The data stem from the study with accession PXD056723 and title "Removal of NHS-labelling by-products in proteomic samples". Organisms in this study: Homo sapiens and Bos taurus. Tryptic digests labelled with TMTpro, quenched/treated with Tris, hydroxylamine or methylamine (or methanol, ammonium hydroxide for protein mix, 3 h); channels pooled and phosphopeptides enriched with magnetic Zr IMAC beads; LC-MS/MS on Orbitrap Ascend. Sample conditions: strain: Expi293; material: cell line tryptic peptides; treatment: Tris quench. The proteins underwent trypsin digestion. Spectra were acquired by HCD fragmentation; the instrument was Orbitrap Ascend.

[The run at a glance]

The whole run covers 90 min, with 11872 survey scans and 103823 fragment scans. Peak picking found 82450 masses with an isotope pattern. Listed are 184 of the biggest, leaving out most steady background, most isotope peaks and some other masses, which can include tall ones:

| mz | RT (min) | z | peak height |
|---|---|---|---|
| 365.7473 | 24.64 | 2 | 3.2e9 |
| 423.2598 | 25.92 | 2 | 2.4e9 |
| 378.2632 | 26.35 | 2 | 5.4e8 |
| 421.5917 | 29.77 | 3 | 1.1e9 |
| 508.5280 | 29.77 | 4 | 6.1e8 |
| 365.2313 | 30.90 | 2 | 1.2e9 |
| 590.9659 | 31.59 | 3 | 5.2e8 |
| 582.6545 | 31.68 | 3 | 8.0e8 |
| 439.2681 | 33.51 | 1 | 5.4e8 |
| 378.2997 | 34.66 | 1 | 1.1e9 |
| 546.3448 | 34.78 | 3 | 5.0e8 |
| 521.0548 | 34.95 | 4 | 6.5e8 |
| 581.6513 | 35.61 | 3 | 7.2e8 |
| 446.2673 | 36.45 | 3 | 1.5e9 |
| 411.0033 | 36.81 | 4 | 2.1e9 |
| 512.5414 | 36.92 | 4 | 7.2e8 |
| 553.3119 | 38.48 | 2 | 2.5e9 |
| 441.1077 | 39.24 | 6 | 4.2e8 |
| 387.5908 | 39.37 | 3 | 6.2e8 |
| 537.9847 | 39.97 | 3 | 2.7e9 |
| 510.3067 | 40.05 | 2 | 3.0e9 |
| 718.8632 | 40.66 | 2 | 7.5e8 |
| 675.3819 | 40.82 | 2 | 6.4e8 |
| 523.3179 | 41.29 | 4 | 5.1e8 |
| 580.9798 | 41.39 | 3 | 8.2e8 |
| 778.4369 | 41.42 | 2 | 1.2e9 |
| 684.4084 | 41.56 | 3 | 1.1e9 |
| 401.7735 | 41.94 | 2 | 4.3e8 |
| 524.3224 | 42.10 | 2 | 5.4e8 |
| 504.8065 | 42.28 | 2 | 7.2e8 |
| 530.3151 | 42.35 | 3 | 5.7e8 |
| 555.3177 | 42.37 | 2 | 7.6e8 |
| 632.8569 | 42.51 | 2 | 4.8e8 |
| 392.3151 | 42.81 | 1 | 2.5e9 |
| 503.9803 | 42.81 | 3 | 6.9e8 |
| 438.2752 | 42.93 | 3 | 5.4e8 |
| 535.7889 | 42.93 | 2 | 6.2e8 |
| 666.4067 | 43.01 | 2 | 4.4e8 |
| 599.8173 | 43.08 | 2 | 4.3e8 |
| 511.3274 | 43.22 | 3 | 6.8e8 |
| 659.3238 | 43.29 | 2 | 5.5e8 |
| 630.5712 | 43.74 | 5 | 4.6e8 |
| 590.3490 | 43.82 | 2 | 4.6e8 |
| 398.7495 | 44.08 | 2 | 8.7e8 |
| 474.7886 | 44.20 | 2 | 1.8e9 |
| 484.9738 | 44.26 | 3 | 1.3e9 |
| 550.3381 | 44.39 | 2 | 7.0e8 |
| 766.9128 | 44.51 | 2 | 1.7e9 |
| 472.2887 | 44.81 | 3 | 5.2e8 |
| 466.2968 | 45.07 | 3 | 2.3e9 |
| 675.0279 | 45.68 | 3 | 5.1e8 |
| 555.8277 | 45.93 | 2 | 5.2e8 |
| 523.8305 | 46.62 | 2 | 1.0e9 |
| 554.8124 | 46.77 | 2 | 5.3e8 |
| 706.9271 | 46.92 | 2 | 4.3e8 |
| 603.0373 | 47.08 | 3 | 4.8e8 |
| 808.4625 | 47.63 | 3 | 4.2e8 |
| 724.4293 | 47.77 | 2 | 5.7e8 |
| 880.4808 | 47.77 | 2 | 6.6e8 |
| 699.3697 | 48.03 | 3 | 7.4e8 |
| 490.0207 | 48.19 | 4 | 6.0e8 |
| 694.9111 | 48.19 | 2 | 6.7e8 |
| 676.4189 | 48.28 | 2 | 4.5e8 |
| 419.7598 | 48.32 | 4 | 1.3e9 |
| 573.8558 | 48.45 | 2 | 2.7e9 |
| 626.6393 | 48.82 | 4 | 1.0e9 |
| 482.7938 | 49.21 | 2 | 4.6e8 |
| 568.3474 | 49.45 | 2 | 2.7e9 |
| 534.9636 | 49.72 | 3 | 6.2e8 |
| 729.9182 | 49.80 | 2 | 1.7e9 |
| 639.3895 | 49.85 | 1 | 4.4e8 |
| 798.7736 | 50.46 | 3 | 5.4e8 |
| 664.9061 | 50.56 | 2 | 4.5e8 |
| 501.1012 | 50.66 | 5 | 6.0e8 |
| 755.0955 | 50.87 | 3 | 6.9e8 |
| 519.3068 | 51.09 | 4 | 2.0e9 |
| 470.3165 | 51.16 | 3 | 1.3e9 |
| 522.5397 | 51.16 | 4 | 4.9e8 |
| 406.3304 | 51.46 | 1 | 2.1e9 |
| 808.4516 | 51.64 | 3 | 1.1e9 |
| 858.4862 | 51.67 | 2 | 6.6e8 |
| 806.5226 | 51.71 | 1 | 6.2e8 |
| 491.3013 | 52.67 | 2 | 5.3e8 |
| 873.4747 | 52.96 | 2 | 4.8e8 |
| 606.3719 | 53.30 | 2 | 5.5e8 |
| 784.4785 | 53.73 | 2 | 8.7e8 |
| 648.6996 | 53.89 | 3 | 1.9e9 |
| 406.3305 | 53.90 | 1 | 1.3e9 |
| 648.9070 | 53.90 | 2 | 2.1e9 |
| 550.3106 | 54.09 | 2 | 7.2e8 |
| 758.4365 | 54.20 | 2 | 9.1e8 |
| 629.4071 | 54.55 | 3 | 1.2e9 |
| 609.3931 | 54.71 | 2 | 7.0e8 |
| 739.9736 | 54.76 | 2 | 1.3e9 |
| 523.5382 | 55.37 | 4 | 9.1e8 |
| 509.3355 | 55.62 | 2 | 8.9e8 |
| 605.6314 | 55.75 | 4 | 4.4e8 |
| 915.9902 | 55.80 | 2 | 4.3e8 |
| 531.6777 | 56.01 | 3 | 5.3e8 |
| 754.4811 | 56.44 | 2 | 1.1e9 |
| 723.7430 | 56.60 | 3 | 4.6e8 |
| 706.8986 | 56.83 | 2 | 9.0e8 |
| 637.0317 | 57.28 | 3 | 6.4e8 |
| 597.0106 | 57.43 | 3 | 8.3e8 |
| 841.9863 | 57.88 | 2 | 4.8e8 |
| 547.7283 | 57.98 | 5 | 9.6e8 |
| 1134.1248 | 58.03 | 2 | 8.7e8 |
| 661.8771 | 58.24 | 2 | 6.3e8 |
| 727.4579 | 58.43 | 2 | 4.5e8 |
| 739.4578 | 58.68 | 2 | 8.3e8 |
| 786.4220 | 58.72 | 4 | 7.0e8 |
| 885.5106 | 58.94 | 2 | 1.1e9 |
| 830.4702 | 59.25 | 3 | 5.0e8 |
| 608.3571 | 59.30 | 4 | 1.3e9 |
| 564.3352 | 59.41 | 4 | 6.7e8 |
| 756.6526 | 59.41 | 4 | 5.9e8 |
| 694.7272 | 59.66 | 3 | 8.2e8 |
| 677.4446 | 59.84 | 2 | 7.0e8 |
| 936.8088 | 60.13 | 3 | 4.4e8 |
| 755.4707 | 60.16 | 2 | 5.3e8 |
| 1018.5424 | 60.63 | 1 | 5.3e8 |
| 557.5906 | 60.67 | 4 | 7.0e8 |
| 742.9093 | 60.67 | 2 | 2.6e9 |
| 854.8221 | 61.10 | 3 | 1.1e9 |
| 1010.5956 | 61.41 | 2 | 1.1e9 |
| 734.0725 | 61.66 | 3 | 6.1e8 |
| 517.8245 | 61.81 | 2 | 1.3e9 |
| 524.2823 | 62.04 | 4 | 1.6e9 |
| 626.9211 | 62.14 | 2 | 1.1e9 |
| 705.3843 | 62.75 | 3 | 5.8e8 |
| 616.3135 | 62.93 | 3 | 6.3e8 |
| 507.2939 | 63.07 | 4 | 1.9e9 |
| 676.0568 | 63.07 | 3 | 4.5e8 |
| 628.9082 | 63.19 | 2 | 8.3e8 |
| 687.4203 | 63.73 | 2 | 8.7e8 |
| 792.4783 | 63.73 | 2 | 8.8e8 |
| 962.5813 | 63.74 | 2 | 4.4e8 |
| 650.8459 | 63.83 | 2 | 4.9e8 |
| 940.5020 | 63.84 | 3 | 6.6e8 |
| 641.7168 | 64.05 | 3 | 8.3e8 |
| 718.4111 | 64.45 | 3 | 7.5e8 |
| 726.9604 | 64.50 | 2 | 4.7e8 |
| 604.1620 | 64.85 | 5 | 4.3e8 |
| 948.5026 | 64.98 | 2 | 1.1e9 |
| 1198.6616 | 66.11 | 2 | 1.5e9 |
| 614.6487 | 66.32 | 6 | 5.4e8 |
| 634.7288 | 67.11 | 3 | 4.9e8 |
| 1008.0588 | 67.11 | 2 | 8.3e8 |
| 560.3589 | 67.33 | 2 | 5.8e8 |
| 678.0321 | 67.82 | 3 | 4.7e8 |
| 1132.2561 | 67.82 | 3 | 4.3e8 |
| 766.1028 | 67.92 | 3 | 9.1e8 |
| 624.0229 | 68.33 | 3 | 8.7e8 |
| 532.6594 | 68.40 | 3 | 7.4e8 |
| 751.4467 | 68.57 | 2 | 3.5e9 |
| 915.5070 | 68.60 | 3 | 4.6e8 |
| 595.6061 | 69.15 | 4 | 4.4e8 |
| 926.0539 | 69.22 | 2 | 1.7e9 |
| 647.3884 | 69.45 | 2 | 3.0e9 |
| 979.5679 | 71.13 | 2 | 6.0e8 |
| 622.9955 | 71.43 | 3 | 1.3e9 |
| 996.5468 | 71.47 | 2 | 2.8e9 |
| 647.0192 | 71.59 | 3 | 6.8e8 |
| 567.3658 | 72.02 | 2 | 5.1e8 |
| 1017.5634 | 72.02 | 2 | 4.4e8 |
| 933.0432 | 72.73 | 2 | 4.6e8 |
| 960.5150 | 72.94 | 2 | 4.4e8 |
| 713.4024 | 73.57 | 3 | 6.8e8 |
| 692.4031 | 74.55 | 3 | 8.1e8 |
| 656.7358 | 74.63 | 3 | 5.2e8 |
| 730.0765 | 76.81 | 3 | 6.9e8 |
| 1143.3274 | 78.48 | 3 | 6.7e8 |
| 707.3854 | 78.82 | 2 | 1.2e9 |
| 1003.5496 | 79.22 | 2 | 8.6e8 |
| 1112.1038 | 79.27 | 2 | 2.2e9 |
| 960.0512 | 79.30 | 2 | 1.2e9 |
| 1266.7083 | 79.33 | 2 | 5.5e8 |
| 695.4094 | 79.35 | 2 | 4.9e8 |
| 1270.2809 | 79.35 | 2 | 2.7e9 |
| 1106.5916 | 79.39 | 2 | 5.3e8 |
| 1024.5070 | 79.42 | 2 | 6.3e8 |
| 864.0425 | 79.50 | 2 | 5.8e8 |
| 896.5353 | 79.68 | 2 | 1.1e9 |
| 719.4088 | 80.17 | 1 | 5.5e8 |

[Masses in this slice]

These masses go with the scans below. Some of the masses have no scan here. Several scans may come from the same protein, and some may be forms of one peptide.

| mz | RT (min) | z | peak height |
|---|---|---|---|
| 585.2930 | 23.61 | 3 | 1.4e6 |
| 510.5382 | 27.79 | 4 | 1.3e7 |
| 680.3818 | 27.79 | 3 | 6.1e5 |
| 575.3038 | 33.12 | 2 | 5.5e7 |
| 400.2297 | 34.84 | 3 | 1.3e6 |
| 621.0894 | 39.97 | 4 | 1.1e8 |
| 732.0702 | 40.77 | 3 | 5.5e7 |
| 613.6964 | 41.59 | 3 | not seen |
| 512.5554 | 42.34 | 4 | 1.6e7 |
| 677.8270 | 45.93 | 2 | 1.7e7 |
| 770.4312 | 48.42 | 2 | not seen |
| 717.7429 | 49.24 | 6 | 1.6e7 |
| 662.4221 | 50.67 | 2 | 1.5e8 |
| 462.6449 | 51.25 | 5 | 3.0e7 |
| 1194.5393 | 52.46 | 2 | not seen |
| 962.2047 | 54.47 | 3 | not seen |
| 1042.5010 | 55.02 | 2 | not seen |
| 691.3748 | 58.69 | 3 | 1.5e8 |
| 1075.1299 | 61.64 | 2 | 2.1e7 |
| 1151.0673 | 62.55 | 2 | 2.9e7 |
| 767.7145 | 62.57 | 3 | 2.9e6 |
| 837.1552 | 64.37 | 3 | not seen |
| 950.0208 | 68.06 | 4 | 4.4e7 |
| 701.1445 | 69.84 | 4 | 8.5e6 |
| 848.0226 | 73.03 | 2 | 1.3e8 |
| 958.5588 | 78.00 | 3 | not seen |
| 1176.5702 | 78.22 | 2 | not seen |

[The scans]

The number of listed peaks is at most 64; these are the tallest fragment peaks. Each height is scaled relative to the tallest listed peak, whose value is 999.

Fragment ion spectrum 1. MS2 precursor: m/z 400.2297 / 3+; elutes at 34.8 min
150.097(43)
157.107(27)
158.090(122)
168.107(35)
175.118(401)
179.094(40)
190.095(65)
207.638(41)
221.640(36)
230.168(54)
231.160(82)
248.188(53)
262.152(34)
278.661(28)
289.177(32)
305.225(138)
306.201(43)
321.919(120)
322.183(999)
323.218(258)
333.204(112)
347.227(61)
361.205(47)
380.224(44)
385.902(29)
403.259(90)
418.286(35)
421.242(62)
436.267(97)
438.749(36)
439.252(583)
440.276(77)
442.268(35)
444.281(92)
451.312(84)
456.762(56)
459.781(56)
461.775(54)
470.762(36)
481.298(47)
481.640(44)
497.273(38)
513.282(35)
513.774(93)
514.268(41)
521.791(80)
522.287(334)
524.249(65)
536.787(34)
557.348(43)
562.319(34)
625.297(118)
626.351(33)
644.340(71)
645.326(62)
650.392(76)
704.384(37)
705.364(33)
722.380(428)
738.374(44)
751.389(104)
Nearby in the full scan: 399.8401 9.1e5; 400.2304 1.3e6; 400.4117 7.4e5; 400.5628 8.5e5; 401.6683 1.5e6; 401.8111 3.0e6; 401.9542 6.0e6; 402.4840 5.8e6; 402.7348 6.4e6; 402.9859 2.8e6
Interpretation: (+304.21)-RITSDFR (prob. 95%)
Source protein: Integrin beta-1 (ITGB1, P05556)
Explained peaks:
322.183,y2
439.252,b5(2+)
175.118,y1
158.090,y1-17
625.297,y5
231.160,b1(2+)
524.249,y4
738.374,y6
157.107,y1-18

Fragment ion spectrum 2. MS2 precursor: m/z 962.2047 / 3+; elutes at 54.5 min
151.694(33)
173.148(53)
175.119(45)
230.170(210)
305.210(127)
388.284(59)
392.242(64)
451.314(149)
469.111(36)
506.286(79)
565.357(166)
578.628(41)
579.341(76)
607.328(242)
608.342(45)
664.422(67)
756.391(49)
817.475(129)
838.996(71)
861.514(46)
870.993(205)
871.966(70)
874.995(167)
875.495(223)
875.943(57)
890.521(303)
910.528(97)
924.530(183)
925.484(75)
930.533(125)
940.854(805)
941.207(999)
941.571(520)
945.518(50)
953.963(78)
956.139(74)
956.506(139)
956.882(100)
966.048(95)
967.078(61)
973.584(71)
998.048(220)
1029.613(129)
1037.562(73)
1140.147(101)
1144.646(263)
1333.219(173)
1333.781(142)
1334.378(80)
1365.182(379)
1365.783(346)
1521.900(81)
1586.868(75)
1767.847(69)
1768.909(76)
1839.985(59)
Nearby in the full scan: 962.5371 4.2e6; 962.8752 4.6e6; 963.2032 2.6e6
Interpretation: (+304.21)-SNTPILVDGK(+304.21)DVM(+15.99)PEVNK(+304.21) (prob. 99%)
Source protein: Glucose-6-phosphate isomerase (GPI, P06744)
Explained peaks:
890.521,y5
1144.646,b8
607.328,b3
875.495,b11(2+) 13C
998.048,b13(2+)
870.993,y10(2+)
924.530,b12(2+)
874.995,b11(2+)
565.357,y2
451.314,y1
1029.613,b7
817.475,b5
305.210,intact tag
930.533,b6
506.286,b2
579.341,a3
1037.562,y6
664.422,y3
392.242,b1

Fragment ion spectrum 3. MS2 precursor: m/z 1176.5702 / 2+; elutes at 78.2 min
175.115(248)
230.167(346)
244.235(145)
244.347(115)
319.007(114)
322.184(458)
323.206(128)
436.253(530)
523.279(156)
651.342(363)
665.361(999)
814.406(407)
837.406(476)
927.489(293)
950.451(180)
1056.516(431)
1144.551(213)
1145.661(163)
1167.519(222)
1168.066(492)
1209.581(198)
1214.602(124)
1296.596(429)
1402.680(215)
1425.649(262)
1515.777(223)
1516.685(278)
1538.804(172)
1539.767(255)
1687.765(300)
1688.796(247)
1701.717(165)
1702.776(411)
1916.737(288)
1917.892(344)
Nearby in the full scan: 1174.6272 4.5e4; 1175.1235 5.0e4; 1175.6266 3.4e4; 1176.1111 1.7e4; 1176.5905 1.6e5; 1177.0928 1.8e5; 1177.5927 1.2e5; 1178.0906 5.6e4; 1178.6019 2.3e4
Interpretation: (+304.21)-MSQYLESMQIGDTIEFR (prob. 99%)
Source protein: NADH-cytochrome b5 reductase 3 (CYB5R3, P00387)
Explained peaks:
665.361,y5
436.253,b1
1168.066,p-17(2+)
837.406,y7
322.184,y2
1056.516,b6
1296.596,y11
814.406,b4
651.342,b3
1687.765,b12
927.489,b5
1425.649,y12
175.115,y1
1515.777,b10
1402.680,b9
1209.581,y10
950.451,y16-17(2+)
523.279,b2

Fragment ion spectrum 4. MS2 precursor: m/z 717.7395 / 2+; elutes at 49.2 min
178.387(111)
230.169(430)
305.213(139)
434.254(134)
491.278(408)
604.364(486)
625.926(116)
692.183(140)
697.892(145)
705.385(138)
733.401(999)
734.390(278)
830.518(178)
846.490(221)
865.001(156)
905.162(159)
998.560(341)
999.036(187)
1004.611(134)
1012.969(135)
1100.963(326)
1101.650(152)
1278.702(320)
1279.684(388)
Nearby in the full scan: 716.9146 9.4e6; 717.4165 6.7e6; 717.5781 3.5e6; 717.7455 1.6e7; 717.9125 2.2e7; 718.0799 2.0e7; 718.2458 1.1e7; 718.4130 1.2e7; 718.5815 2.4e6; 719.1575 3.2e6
Interpretation: not identified

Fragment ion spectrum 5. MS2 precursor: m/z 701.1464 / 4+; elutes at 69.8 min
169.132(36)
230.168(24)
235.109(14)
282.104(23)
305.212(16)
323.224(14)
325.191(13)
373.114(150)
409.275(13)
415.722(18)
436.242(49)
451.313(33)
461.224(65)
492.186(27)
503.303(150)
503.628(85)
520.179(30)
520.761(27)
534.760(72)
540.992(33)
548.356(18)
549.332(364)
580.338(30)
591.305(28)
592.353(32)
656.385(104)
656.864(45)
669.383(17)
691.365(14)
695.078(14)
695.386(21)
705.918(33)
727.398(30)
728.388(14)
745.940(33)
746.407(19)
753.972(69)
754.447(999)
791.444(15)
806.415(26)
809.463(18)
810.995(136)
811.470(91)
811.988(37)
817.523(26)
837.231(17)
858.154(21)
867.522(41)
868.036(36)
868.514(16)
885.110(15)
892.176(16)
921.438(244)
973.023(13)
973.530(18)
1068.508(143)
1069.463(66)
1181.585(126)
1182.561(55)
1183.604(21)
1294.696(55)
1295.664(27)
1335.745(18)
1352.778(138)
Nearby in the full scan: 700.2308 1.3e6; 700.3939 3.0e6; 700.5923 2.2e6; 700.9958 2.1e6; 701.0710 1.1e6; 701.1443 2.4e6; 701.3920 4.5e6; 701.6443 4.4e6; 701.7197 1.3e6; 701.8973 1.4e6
Interpretation: (+304.21)-MIPC(+57.02)DFLIPVQTQHPIRK(+304.21) (prob. 99%)
Source protein: Glucose-6-phosphate isomerase (GPI, P06744)
Explained peaks:
754.447,y10(2+)
549.332,b2
921.438,b5
373.114,PC(+57.02)D internal
503.303,y10(3+)
1068.508,b6
810.995,y11(2+)
1181.585,b7
656.385,y8(2+)
1294.696,b8
436.242,b1
867.522,y12(2+)
451.313,y1
705.918,y9(2+)
540.992,y11(3+)
745.940,y10-17(2+)
592.353,y7(2+)
520.179,PC(+57.02)DF internal
806.415,b4
305.212,intact tag
409.275,y4(2+)

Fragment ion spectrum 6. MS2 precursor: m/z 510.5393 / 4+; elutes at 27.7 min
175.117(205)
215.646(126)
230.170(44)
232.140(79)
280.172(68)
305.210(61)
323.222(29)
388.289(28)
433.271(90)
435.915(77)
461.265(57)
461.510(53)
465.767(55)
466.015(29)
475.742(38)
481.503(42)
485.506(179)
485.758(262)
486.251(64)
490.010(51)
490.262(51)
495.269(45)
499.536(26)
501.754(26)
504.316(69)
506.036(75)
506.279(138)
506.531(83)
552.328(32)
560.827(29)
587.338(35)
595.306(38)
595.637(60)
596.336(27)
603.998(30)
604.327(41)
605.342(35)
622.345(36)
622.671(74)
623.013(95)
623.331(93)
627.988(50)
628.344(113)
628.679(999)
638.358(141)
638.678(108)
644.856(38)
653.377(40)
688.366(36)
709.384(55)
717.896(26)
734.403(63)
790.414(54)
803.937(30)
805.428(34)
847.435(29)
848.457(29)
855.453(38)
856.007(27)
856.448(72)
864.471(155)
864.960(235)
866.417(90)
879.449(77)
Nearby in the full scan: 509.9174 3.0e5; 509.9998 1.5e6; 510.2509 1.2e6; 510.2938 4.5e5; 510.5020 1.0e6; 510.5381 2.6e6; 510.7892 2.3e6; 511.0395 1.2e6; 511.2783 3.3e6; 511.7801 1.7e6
Interpretation: (+304.21)-QATENAK(+304.21)EEVRR (prob. 99%)
Source protein: Elongation factor 1-gamma (EEF1G, P26641)
Explained peaks:
175.117,y1
506.279,p-17(4+)
215.646,y3(2+)
433.271,b1
506.531,p-17(4+) 13C
435.915,y8(3+)
506.036,p-18(4+)
734.403,b4
305.210,intact tag
709.384,y9-17(2+)
653.377,y8(2+)
644.856,y8-17(2+)
622.345,b11(3+)
688.366,y5
587.338,b3-18
805.428,b9(2+)
552.328,y6-17(2+)
803.937,y11(2+)
717.896,y9(2+)

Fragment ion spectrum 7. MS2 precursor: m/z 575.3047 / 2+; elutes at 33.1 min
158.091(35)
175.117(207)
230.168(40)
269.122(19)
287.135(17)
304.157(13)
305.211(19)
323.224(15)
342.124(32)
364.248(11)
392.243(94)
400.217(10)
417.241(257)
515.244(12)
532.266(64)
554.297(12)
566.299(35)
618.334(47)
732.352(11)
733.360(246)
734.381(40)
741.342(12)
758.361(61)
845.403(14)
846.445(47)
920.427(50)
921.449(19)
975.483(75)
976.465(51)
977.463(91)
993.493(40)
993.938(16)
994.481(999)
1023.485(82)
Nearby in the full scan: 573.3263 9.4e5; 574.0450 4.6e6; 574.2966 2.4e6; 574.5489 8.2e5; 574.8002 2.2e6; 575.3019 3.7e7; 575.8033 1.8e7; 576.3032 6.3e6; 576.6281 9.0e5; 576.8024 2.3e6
Interpretation: (+304.21)-SPEDLER (prob. 99%)
Source protein: Glucose-6-phosphate isomerase (GPI, P06744) (or a close relative)
Explained peaks:
417.241,y3
733.360,b4
175.117,y1
392.243,b1
975.483,b6
532.266,y4
758.361,y6
618.334,b3
846.445,b5
566.299,p-18(2+)
158.091,y1-17
342.124,PED internal
305.211,intact tag
287.135,y2-17
304.157,y2
515.244,y4-17
364.248,a1
400.217,y3-17

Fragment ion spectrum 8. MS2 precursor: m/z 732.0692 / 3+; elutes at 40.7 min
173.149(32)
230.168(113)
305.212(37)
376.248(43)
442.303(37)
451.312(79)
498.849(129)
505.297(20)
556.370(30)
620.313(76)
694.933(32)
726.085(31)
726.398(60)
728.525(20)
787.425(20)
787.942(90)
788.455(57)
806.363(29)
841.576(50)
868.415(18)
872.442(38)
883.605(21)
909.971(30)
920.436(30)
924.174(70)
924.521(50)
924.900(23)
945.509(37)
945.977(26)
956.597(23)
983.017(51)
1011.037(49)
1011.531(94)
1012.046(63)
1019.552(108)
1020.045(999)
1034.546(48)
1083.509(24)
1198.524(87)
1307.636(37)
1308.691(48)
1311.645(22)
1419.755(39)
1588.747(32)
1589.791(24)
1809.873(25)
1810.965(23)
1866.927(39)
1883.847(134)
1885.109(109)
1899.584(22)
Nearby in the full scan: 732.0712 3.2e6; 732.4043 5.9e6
Interpretation: (+304.21)-AEDGENYDIK(+304.21)K(+304.21) (prob. 99%)
Source protein: Tubulin-specific chaperone A (TBCA, O75347)
Explained peaks:
498.849,y3(2+)
787.942,y8(2+)
1198.524,b8
451.312,y1
620.313,b3
726.398,p-17(3+)
376.248,b1
872.442,b10(2+)
442.303,y2(2+)
305.212,intact tag
694.933,y6(2+)
726.085,p-18(3+)
920.436,b6
909.971,y10(2+)
556.370,y4(2+)
806.363,b5
1083.509,b7
883.605,y2
505.297,b2

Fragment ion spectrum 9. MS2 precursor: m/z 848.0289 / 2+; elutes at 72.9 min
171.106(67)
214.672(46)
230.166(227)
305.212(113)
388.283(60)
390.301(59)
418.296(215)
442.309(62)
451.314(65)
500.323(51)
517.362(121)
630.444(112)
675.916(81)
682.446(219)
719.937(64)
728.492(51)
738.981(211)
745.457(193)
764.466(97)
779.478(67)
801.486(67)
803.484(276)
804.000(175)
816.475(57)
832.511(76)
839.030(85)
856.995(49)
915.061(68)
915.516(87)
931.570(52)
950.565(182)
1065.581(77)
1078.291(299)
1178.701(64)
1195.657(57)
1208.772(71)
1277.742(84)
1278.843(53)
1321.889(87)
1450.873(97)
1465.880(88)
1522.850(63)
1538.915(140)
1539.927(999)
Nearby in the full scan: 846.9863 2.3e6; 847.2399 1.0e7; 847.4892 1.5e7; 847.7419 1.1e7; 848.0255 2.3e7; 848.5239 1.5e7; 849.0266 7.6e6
Interpretation: (+304.21)-LVLDSVK(+304.21)LEA (prob. 95%)
Source protein: Tubulin-specific chaperone A (TBCA, O75347)
Explained peaks:
682.446,b7(2+)
418.296,b1
738.981,b8(2+)
950.565,y6
517.362,b2
305.212,intact tag
630.444,b3
764.466,y4
839.030,p-18(2+)
1277.742,y9
832.511,b5
1178.701,y8
390.301,a1
931.570,b6

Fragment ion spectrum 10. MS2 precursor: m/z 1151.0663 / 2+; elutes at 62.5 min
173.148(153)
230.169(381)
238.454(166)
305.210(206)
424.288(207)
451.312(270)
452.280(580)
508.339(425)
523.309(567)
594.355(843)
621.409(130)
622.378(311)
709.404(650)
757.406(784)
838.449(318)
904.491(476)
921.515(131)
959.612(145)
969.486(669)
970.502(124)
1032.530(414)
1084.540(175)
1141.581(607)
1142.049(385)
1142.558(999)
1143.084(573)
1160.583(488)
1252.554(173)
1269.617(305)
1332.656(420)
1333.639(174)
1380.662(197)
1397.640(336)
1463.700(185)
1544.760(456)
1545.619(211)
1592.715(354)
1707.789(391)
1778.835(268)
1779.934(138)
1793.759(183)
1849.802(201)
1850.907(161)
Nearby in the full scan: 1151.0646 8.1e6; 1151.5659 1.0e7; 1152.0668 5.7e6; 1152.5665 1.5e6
Interpretation: (+304.21)-FAAYFQQGDMESNGK(+304.21) (prob. 99%)
Source protein: Glucose-6-phosphate isomerase (GPI, P06744)
Explained peaks:
1142.558,p-17(2+)
594.355,b3
757.406,b4
969.486,y6
709.404,y4
452.280,b1
523.309,b2
1160.583,b7
904.491,b5
1544.760,y11
508.339,y2
1332.656,b9
1032.530,b6
1707.789,y12
1142.049,p-18(2+)
1592.715,b11
1397.640,y10
838.449,y5
622.378,y3
1269.617,y9
451.312,y1
1778.835,y13
424.288,a1
305.210,intact tag
1380.662,y10-17
1463.700,b10
1084.540,y7
1252.554,y9-17

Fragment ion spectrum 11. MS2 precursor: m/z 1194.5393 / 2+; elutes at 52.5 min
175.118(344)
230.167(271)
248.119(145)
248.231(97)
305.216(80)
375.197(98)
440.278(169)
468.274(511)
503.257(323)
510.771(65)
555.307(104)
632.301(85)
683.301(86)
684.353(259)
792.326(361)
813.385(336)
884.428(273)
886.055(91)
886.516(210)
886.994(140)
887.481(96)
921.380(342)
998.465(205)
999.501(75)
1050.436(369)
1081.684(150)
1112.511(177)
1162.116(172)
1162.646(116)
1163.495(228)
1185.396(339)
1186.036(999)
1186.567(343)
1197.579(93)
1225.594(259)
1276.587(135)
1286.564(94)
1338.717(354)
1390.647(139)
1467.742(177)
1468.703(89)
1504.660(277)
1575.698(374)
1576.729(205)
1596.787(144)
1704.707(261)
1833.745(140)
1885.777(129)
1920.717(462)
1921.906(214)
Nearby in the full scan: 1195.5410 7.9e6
Interpretation: (+304.21)-YSEEANNLIEEC(+57.02)EQAER (prob. 99%)
Source protein: ERO1-like protein alpha (ERO1A, Q96HE7)
Explained peaks:
1186.036,p-17(2+)
468.274,b1
1575.698,y13
792.326,y6
175.118,y1
921.380,y7
813.385,b4
503.257,y4
1504.660,y12
884.428,b5
1225.594,b8
684.353,b3
1163.495,y9
998.465,b6
1467.742,b10
1112.511,b7
440.278,a1
1596.787,b11
1390.647,y11
1276.587,y10
555.307,b2
375.197,y3
632.301,y5

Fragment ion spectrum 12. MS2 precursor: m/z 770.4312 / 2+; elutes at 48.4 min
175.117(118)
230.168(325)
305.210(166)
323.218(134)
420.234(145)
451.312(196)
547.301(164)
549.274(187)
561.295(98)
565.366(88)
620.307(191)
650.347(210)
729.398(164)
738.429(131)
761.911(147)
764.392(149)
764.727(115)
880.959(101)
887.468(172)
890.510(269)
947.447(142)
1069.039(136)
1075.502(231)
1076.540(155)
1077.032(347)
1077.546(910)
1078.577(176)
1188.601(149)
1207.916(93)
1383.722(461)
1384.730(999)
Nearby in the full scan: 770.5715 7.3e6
Interpretation: (+304.21)-DVMPEVNK(+304.21) (prob. 80%)
Source protein: Glucose-6-phosphate isomerase (GPI, P06744), if the peptide is right
Explained peaks:
890.510,y5
451.312,y1
305.210,intact tag
761.911,p-17(2+)
420.234,b1

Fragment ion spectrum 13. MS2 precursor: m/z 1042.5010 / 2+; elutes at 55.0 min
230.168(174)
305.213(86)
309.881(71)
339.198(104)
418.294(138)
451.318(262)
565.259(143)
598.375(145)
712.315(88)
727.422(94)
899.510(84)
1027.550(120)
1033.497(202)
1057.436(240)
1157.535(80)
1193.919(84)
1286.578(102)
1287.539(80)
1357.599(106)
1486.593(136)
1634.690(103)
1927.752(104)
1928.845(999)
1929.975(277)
Interpretation: unidentified

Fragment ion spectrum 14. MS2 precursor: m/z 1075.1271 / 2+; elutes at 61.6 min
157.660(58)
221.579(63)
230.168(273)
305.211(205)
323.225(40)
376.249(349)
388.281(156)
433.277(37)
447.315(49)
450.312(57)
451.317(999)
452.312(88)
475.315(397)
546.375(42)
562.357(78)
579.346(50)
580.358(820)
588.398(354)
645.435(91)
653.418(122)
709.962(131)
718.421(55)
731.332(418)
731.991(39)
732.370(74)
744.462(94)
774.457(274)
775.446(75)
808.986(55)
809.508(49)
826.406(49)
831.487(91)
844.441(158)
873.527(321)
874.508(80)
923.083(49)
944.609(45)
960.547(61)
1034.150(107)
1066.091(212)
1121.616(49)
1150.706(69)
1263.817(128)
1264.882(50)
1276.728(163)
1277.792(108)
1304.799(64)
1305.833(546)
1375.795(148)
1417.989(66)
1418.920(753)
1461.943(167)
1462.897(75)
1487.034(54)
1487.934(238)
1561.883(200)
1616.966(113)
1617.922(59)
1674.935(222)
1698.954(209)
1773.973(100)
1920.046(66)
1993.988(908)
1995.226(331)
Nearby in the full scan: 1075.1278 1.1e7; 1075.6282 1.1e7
Interpretation: (+304.21)-AVLGEVK(+304.21)LC(+47.98)EK(+304.21) (prob. 90%)
Source protein: Elongation factor 1-gamma (EEF1G, P26641)
Explained peaks:
451.317,y1
580.358,y2
1418.920,b8
1305.833,b7
475.315,b2
588.398,b3
376.249,b1
873.527,b6
774.457,b5
1674.935,y9
1698.954,b10
305.211,intact tag
1561.883,y8
1276.728,y5
844.441,y4
1375.795,y6
709.962,b8(2+)
653.418,b7(2+)
645.435,b4
562.357,y2-18
447.315,a2

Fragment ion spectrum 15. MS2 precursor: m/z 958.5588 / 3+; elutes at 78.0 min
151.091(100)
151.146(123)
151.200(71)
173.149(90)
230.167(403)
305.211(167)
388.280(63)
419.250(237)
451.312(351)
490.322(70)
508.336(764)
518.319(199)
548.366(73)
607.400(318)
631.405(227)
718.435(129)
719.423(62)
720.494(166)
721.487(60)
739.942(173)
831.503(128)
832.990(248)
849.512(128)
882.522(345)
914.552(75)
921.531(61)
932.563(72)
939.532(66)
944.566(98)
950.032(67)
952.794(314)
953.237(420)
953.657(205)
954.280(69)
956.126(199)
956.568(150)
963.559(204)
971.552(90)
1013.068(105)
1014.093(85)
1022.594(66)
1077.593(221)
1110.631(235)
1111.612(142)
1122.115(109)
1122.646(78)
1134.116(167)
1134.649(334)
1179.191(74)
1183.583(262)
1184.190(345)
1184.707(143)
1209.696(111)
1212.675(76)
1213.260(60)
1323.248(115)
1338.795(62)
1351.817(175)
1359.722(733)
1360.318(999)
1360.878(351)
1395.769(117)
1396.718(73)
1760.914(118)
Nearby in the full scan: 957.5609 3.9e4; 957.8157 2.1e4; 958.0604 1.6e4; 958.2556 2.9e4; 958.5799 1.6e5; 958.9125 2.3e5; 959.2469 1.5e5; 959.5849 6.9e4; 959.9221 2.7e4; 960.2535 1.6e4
Interpretation: (+304.21)-NVLSLTNK(+304.21)GEVFNELVGK(+304.21) (prob. 99%)
Source protein: Integrin beta-1 (ITGB1, P05556)
Explained peaks:
508.336,y2
451.312,y1
882.522,b11(2+)
607.400,y3
832.990,b10(2+)
419.250,b1
1110.631,y7
631.405,b3
1077.593,b14(2+)
963.559,y6
518.319,b2
739.942,b8(2+)
1134.116,b15(2+)
305.211,intact tag
720.494,y4
718.435,b4
831.503,b5
849.512,y5
1395.769,y10
1209.696,y8
1122.115,y15(2+)
1013.068,b13(2+)
971.552,y12(2+)
914.552,y11(2+)
932.563,b6
490.322,a2

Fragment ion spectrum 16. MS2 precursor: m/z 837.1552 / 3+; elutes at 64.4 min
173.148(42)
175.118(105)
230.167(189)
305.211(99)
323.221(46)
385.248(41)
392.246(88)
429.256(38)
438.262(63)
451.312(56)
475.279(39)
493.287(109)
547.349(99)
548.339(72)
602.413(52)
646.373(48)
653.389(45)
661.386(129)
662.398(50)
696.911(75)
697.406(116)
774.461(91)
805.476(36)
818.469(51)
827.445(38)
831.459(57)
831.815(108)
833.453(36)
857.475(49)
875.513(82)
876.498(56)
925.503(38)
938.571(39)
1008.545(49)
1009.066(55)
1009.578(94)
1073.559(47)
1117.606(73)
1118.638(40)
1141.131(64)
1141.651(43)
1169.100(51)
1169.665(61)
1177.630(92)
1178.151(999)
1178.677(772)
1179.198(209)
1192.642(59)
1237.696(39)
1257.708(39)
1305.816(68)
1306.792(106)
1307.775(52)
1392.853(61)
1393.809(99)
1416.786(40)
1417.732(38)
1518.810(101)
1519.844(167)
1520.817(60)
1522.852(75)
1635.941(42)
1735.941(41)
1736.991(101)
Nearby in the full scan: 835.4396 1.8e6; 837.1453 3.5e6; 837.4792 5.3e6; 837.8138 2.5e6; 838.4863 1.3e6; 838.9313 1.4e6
Interpretation: (+304.21)-STPAITLESPDIK(+304.21)YPLR (prob. 90%)
Source protein: NADH-cytochrome b5 reductase 3 (CYB5R3, P00387)
Explained peaks:
661.386,b4
493.287,b2
175.118,y1
305.211,intact tag
547.349,y6(2+)
774.461,b5
392.246,b1
875.513,b6
696.911,y9(2+)
831.459,p-17(3+)
1009.066,y15(2+)
653.389,y8(2+)
385.248,y3
475.279,b2-18

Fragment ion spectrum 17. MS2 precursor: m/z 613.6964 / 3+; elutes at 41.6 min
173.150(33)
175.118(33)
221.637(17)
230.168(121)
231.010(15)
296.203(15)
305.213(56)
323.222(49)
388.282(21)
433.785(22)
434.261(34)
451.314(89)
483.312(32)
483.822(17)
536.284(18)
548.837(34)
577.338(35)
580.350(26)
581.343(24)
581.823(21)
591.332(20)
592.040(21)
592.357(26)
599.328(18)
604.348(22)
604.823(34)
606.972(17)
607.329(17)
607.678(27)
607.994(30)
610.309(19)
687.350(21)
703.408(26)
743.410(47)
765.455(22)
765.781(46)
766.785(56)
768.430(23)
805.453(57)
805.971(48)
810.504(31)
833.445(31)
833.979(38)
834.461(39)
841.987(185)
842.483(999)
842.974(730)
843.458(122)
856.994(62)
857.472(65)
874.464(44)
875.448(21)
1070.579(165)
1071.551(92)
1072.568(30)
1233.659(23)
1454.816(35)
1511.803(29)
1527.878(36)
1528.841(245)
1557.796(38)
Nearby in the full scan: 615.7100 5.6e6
Interpretation: (+304.21)-EK(+304.21)VMYEK(+304.21) (prob. 90%)
Source protein: Tubulin-specific chaperone A (TBCA, O75347)
Explained peaks:
451.314,y1
305.213,intact tag
874.464,y4
548.837,b4(2+)
434.261,b1
483.312,b3(2+)
703.408,y6(2+)
433.785,b2(2+)

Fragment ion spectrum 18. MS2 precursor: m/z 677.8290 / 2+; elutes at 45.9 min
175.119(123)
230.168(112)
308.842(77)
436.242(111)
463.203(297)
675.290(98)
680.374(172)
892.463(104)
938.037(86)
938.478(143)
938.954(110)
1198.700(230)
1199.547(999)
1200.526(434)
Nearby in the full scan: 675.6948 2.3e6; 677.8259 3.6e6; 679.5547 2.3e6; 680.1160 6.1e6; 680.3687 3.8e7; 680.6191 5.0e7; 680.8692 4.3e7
Interpretation: (+304.21)-MMIPDC(+57.02)QR (prob. 90%)
Source protein: Tubulin-specific chaperone A (TBCA, O75347)
Explained peaks:
463.203,y3
680.374,b3
175.119,y1
892.463,b5
675.290,y5

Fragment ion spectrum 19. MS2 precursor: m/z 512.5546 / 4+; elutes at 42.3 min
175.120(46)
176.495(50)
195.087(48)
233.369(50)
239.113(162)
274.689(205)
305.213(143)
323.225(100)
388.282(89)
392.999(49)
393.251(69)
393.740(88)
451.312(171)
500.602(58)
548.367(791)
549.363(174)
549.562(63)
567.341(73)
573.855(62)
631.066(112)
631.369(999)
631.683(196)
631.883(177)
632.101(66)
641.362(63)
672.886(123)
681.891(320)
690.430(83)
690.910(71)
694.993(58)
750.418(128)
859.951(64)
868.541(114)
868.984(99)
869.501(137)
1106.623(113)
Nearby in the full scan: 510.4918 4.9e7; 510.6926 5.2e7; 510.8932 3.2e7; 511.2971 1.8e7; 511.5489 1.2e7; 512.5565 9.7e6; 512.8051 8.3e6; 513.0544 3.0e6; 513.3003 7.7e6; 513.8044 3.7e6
Interpretation: (+304.21)-VYFK(+304.21)DTHPK(+304.21) (prob. 99%)
Source protein: NADH-cytochrome b5 reductase 3 (CYB5R3, P00387)
Explained peaks:
631.369,b5(2+)
548.367,y2
681.891,b6(2+)
274.689,y2(2+)
451.312,y1
239.113,TH internal
305.213,intact tag
750.418,b7(2+)
672.886,b6-18(2+)
393.740,y4(2+)
567.341,b2
573.855,b4(2+)

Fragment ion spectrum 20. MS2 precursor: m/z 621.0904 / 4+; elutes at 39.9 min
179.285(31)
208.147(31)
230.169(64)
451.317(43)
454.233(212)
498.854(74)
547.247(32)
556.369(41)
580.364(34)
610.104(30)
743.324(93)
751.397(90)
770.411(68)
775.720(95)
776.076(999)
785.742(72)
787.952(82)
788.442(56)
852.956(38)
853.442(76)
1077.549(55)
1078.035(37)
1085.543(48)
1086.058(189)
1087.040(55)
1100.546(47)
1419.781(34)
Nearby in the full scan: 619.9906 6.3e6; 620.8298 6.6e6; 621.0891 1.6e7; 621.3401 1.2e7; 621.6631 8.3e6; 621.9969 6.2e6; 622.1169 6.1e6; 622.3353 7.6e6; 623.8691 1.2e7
Relative to scan 8, this peptide measures about 287.15 Da heavier. Recurring here: scan 8's y1, y3(2+), y4(2+) and y8(2+).
Interpretation: (+304.21)-MRAEDGENYDIK(+304.21)K(+304.21) (prob. 90%)
Source protein: Tubulin-specific chaperone A (TBCA, O75347)
Explained peaks:
454.233,b5(2+)
743.324,b10(2+)
787.952,y8(2+)
498.854,y3(2+)
451.317,y1
556.369,y4(2+)

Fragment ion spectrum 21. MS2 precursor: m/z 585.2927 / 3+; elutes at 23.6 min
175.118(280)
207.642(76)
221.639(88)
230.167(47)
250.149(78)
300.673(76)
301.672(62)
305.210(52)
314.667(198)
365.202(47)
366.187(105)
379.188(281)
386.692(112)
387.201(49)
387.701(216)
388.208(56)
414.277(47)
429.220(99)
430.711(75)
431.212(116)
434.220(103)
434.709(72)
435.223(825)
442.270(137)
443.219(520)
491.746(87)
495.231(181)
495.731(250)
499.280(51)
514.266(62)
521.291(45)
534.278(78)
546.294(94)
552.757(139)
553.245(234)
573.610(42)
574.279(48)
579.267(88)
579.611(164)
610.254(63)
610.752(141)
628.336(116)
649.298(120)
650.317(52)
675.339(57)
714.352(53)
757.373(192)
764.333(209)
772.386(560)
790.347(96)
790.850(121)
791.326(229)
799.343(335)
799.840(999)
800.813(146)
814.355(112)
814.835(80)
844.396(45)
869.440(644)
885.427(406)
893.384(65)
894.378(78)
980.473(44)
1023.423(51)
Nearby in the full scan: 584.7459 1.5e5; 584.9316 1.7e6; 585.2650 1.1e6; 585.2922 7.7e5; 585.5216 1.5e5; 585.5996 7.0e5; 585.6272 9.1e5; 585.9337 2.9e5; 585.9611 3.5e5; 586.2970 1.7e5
Interpretation: (+304.21)-HGEEQPPETAAQR (prob. 99%)
Source protein: ERO1-like protein alpha (ERO1A, Q96HE7)
Explained peaks:
435.223,y8(2+)
869.440,y8
772.386,y7
443.219,b5(2+)
885.427,b5
379.188,b4(2+)
175.118,y1
314.667,b3(2+)
757.373,b4
579.611,p-17(3+)
442.270,b1
628.336,b3
386.692,y7(2+)
434.220,b5-18(2+)
546.294,y5
221.639,b1(2+)
491.746,b6(2+)
250.149,b2(2+)
434.709,b5-17(2+)
675.339,y6
305.210,intact tag
414.277,a1
980.473,y9-17

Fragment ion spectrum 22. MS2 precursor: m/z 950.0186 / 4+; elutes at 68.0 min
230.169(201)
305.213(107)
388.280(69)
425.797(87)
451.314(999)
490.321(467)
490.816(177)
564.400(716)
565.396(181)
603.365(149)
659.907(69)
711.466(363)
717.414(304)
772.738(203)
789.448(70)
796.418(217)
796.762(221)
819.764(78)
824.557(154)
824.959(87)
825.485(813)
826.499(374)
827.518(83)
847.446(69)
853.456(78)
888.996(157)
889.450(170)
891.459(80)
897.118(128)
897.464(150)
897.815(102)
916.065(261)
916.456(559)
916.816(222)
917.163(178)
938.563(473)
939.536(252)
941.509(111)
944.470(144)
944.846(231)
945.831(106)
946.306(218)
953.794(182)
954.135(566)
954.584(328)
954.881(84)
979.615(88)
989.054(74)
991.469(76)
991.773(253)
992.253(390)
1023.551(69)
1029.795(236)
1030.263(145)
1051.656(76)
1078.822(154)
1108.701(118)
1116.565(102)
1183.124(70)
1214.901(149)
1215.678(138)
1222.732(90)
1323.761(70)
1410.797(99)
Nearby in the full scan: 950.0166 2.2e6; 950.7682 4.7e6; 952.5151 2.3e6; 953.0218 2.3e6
Interpretation: (+304.21)-K(+304.21)IEPELDGSAQVTSHDASTNGLINFIK(+304.21) (prob. 98%)
Source protein: Glucose-6-phosphate isomerase (GPI, P06744)
Explained peaks:
451.314,y1
564.400,y2
490.321,b3(2+)
711.466,y3
717.414,b7(2+)
796.418,b17(3+)
772.738,b16(3+)
888.996,b11(2+)
603.365,b5(2+)
897.118,b20(3+)
1108.701,y7
305.213,intact tag
1410.797,y10
1222.732,y8
979.615,b3
425.797,b2(2+)
824.959,b10(2+)
1051.656,y6
989.054,b13(2+)
1323.761,y9
789.448,b9(2+)
659.907,b6(2+)
1023.551,b14-18(2+)

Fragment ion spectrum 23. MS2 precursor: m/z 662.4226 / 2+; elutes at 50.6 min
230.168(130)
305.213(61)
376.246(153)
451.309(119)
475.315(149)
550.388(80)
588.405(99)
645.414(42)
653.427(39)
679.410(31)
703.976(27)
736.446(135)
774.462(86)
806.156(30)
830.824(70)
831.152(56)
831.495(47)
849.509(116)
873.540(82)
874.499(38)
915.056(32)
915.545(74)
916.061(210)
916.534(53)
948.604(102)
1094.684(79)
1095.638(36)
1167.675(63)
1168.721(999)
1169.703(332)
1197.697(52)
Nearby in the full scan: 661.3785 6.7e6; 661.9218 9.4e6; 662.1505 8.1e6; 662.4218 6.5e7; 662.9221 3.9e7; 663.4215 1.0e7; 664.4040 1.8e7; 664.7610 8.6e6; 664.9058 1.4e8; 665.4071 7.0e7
Relative to scan 14, the neutral mass is about 825.41 Da lighter. The peaks in common include that scan's b1, b2, b3, b5, b6 and y1. Moved by the same mass: scan 14's y6 to 550.388 (y2 here).
Interpretation: (+304.21)-AVLGEVK(+304.21) (prob. 99%)
Source protein: Elongation factor 1-gamma (EEF1G, P26641)
Explained peaks:
376.246,b1
475.315,b2
736.446,y4
451.309,y1
948.604,y6
588.405,b3
774.462,b5
873.540,b6
550.388,y2
305.213,intact tag
645.414,b4
653.427,p-18(2+)

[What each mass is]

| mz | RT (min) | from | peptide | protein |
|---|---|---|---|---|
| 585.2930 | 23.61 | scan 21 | (+304.21)-HGEEQPPETAAQR | ERO1A |
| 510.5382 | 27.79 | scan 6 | (+304.21)-QATENAK(+304.21)EEVRR | EEF1G |
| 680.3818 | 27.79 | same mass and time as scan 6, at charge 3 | (+304.21)-QATENAK(+304.21)EEVRR | EEF1G |
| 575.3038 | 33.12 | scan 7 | (+304.21)-SPEDLER | GPI (or a close relative) |
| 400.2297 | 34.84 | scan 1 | (+304.21)-RITSDFR | ITGB1 |
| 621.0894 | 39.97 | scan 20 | (+304.21)-MRAEDGENYDIK(+304.21)K(+304.21) | TBCA |
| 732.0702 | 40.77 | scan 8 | (+304.21)-AEDGENYDIK(+304.21)K(+304.21) | TBCA |
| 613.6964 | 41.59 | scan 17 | (+304.21)-EK(+304.21)VMYEK(+304.21) | TBCA |
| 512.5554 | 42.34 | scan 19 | (+304.21)-VYFK(+304.21)DTHPK(+304.21) | CYB5R3 |
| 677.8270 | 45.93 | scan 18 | (+304.21)-MMIPDC(+57.02)QR | TBCA |
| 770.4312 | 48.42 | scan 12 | (+304.21)-DVMPEVNK(+304.21) (uncertain) | GPI, if the peptide is right |
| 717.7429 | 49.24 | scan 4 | unknown | - |
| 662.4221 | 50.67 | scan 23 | (+304.21)-AVLGEVK(+304.21) | EEF1G |
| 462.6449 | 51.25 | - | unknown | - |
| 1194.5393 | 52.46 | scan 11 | (+304.21)-YSEEANNLIEEC(+57.02)EQAER | ERO1A |
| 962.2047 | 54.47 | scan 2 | (+304.21)-SNTPILVDGK(+304.21)DVM(+15.99)PEVNK(+304.21) | GPI |
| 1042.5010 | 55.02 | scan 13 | unknown | - |
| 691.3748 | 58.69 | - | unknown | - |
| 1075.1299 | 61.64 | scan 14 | (+304.21)-AVLGEVK(+304.21)LC(+47.98)EK(+304.21) | EEF1G |
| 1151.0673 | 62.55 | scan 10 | (+304.21)-FAAYFQQGDMESNGK(+304.21) | GPI |
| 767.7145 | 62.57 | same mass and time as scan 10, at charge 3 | (+304.21)-FAAYFQQGDMESNGK(+304.21) | GPI |
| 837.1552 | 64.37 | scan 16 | (+304.21)-STPAITLESPDIK(+304.21)YPLR | CYB5R3 |
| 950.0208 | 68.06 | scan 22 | (+304.21)-K(+304.21)IEPELDGSAQVTSHDASTNGLINFIK(+304.21) | GPI |
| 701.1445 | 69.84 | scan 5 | (+304.21)-MIPC(+57.02)DFLIPVQTQHPIRK(+304.21) | GPI |
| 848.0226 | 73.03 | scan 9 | (+304.21)-LVLDSVK(+304.21)LEA | TBCA |
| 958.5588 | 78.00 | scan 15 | (+304.21)-NVLSLTNK(+304.21)GEVFNELVGK(+304.21) | ITGB1 |
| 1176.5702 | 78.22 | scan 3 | (+304.21)-MSQYLESMQIGDTIEFR | CYB5R3 |

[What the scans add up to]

- Scans 1 and 15: 2 peptides of Integrin beta-1 (ITGB1, P05556). These scans cover residues 175-181 and 221-238 of its 798 residues.
- Scans 2, 5, 7, 10 and 22: 5 peptides of Glucose-6-phosphate isomerase (GPI, P06744). These scans cover residues 107-124, 348-362, 401-418, 455-461 and 524-550 of its 558 residues. 1 of the peptides could also come from a close relative. Scan 12 may belong here too.
- Scans 3, 16 and 19: 3 peptides of NADH-cytochrome b5 reductase 3 (CYB5R3, P00387). These scans cover residues 30-46, 112-120 and 127-143 of its 301 residues.
- Scans 6, 14 and 23: 3 peptides of Elongation factor 1-gamma (EEF1G, P26641). These scans cover residues 126-137 and 202-212 of its 437 residues.
- Scans 8, 9, 17, 18 and 20: 5 peptides of Tubulin-specific chaperone A (TBCA, O75347). These scans cover residues 22-28, 40-52, 62-69 and 99-108 of its 108 residues.
- Scans 11 and 21: 2 peptides of ERO1-like protein alpha (ERO1A, Q96HE7). These scans cover residues 22-34 and 120-136 of its 468 residues.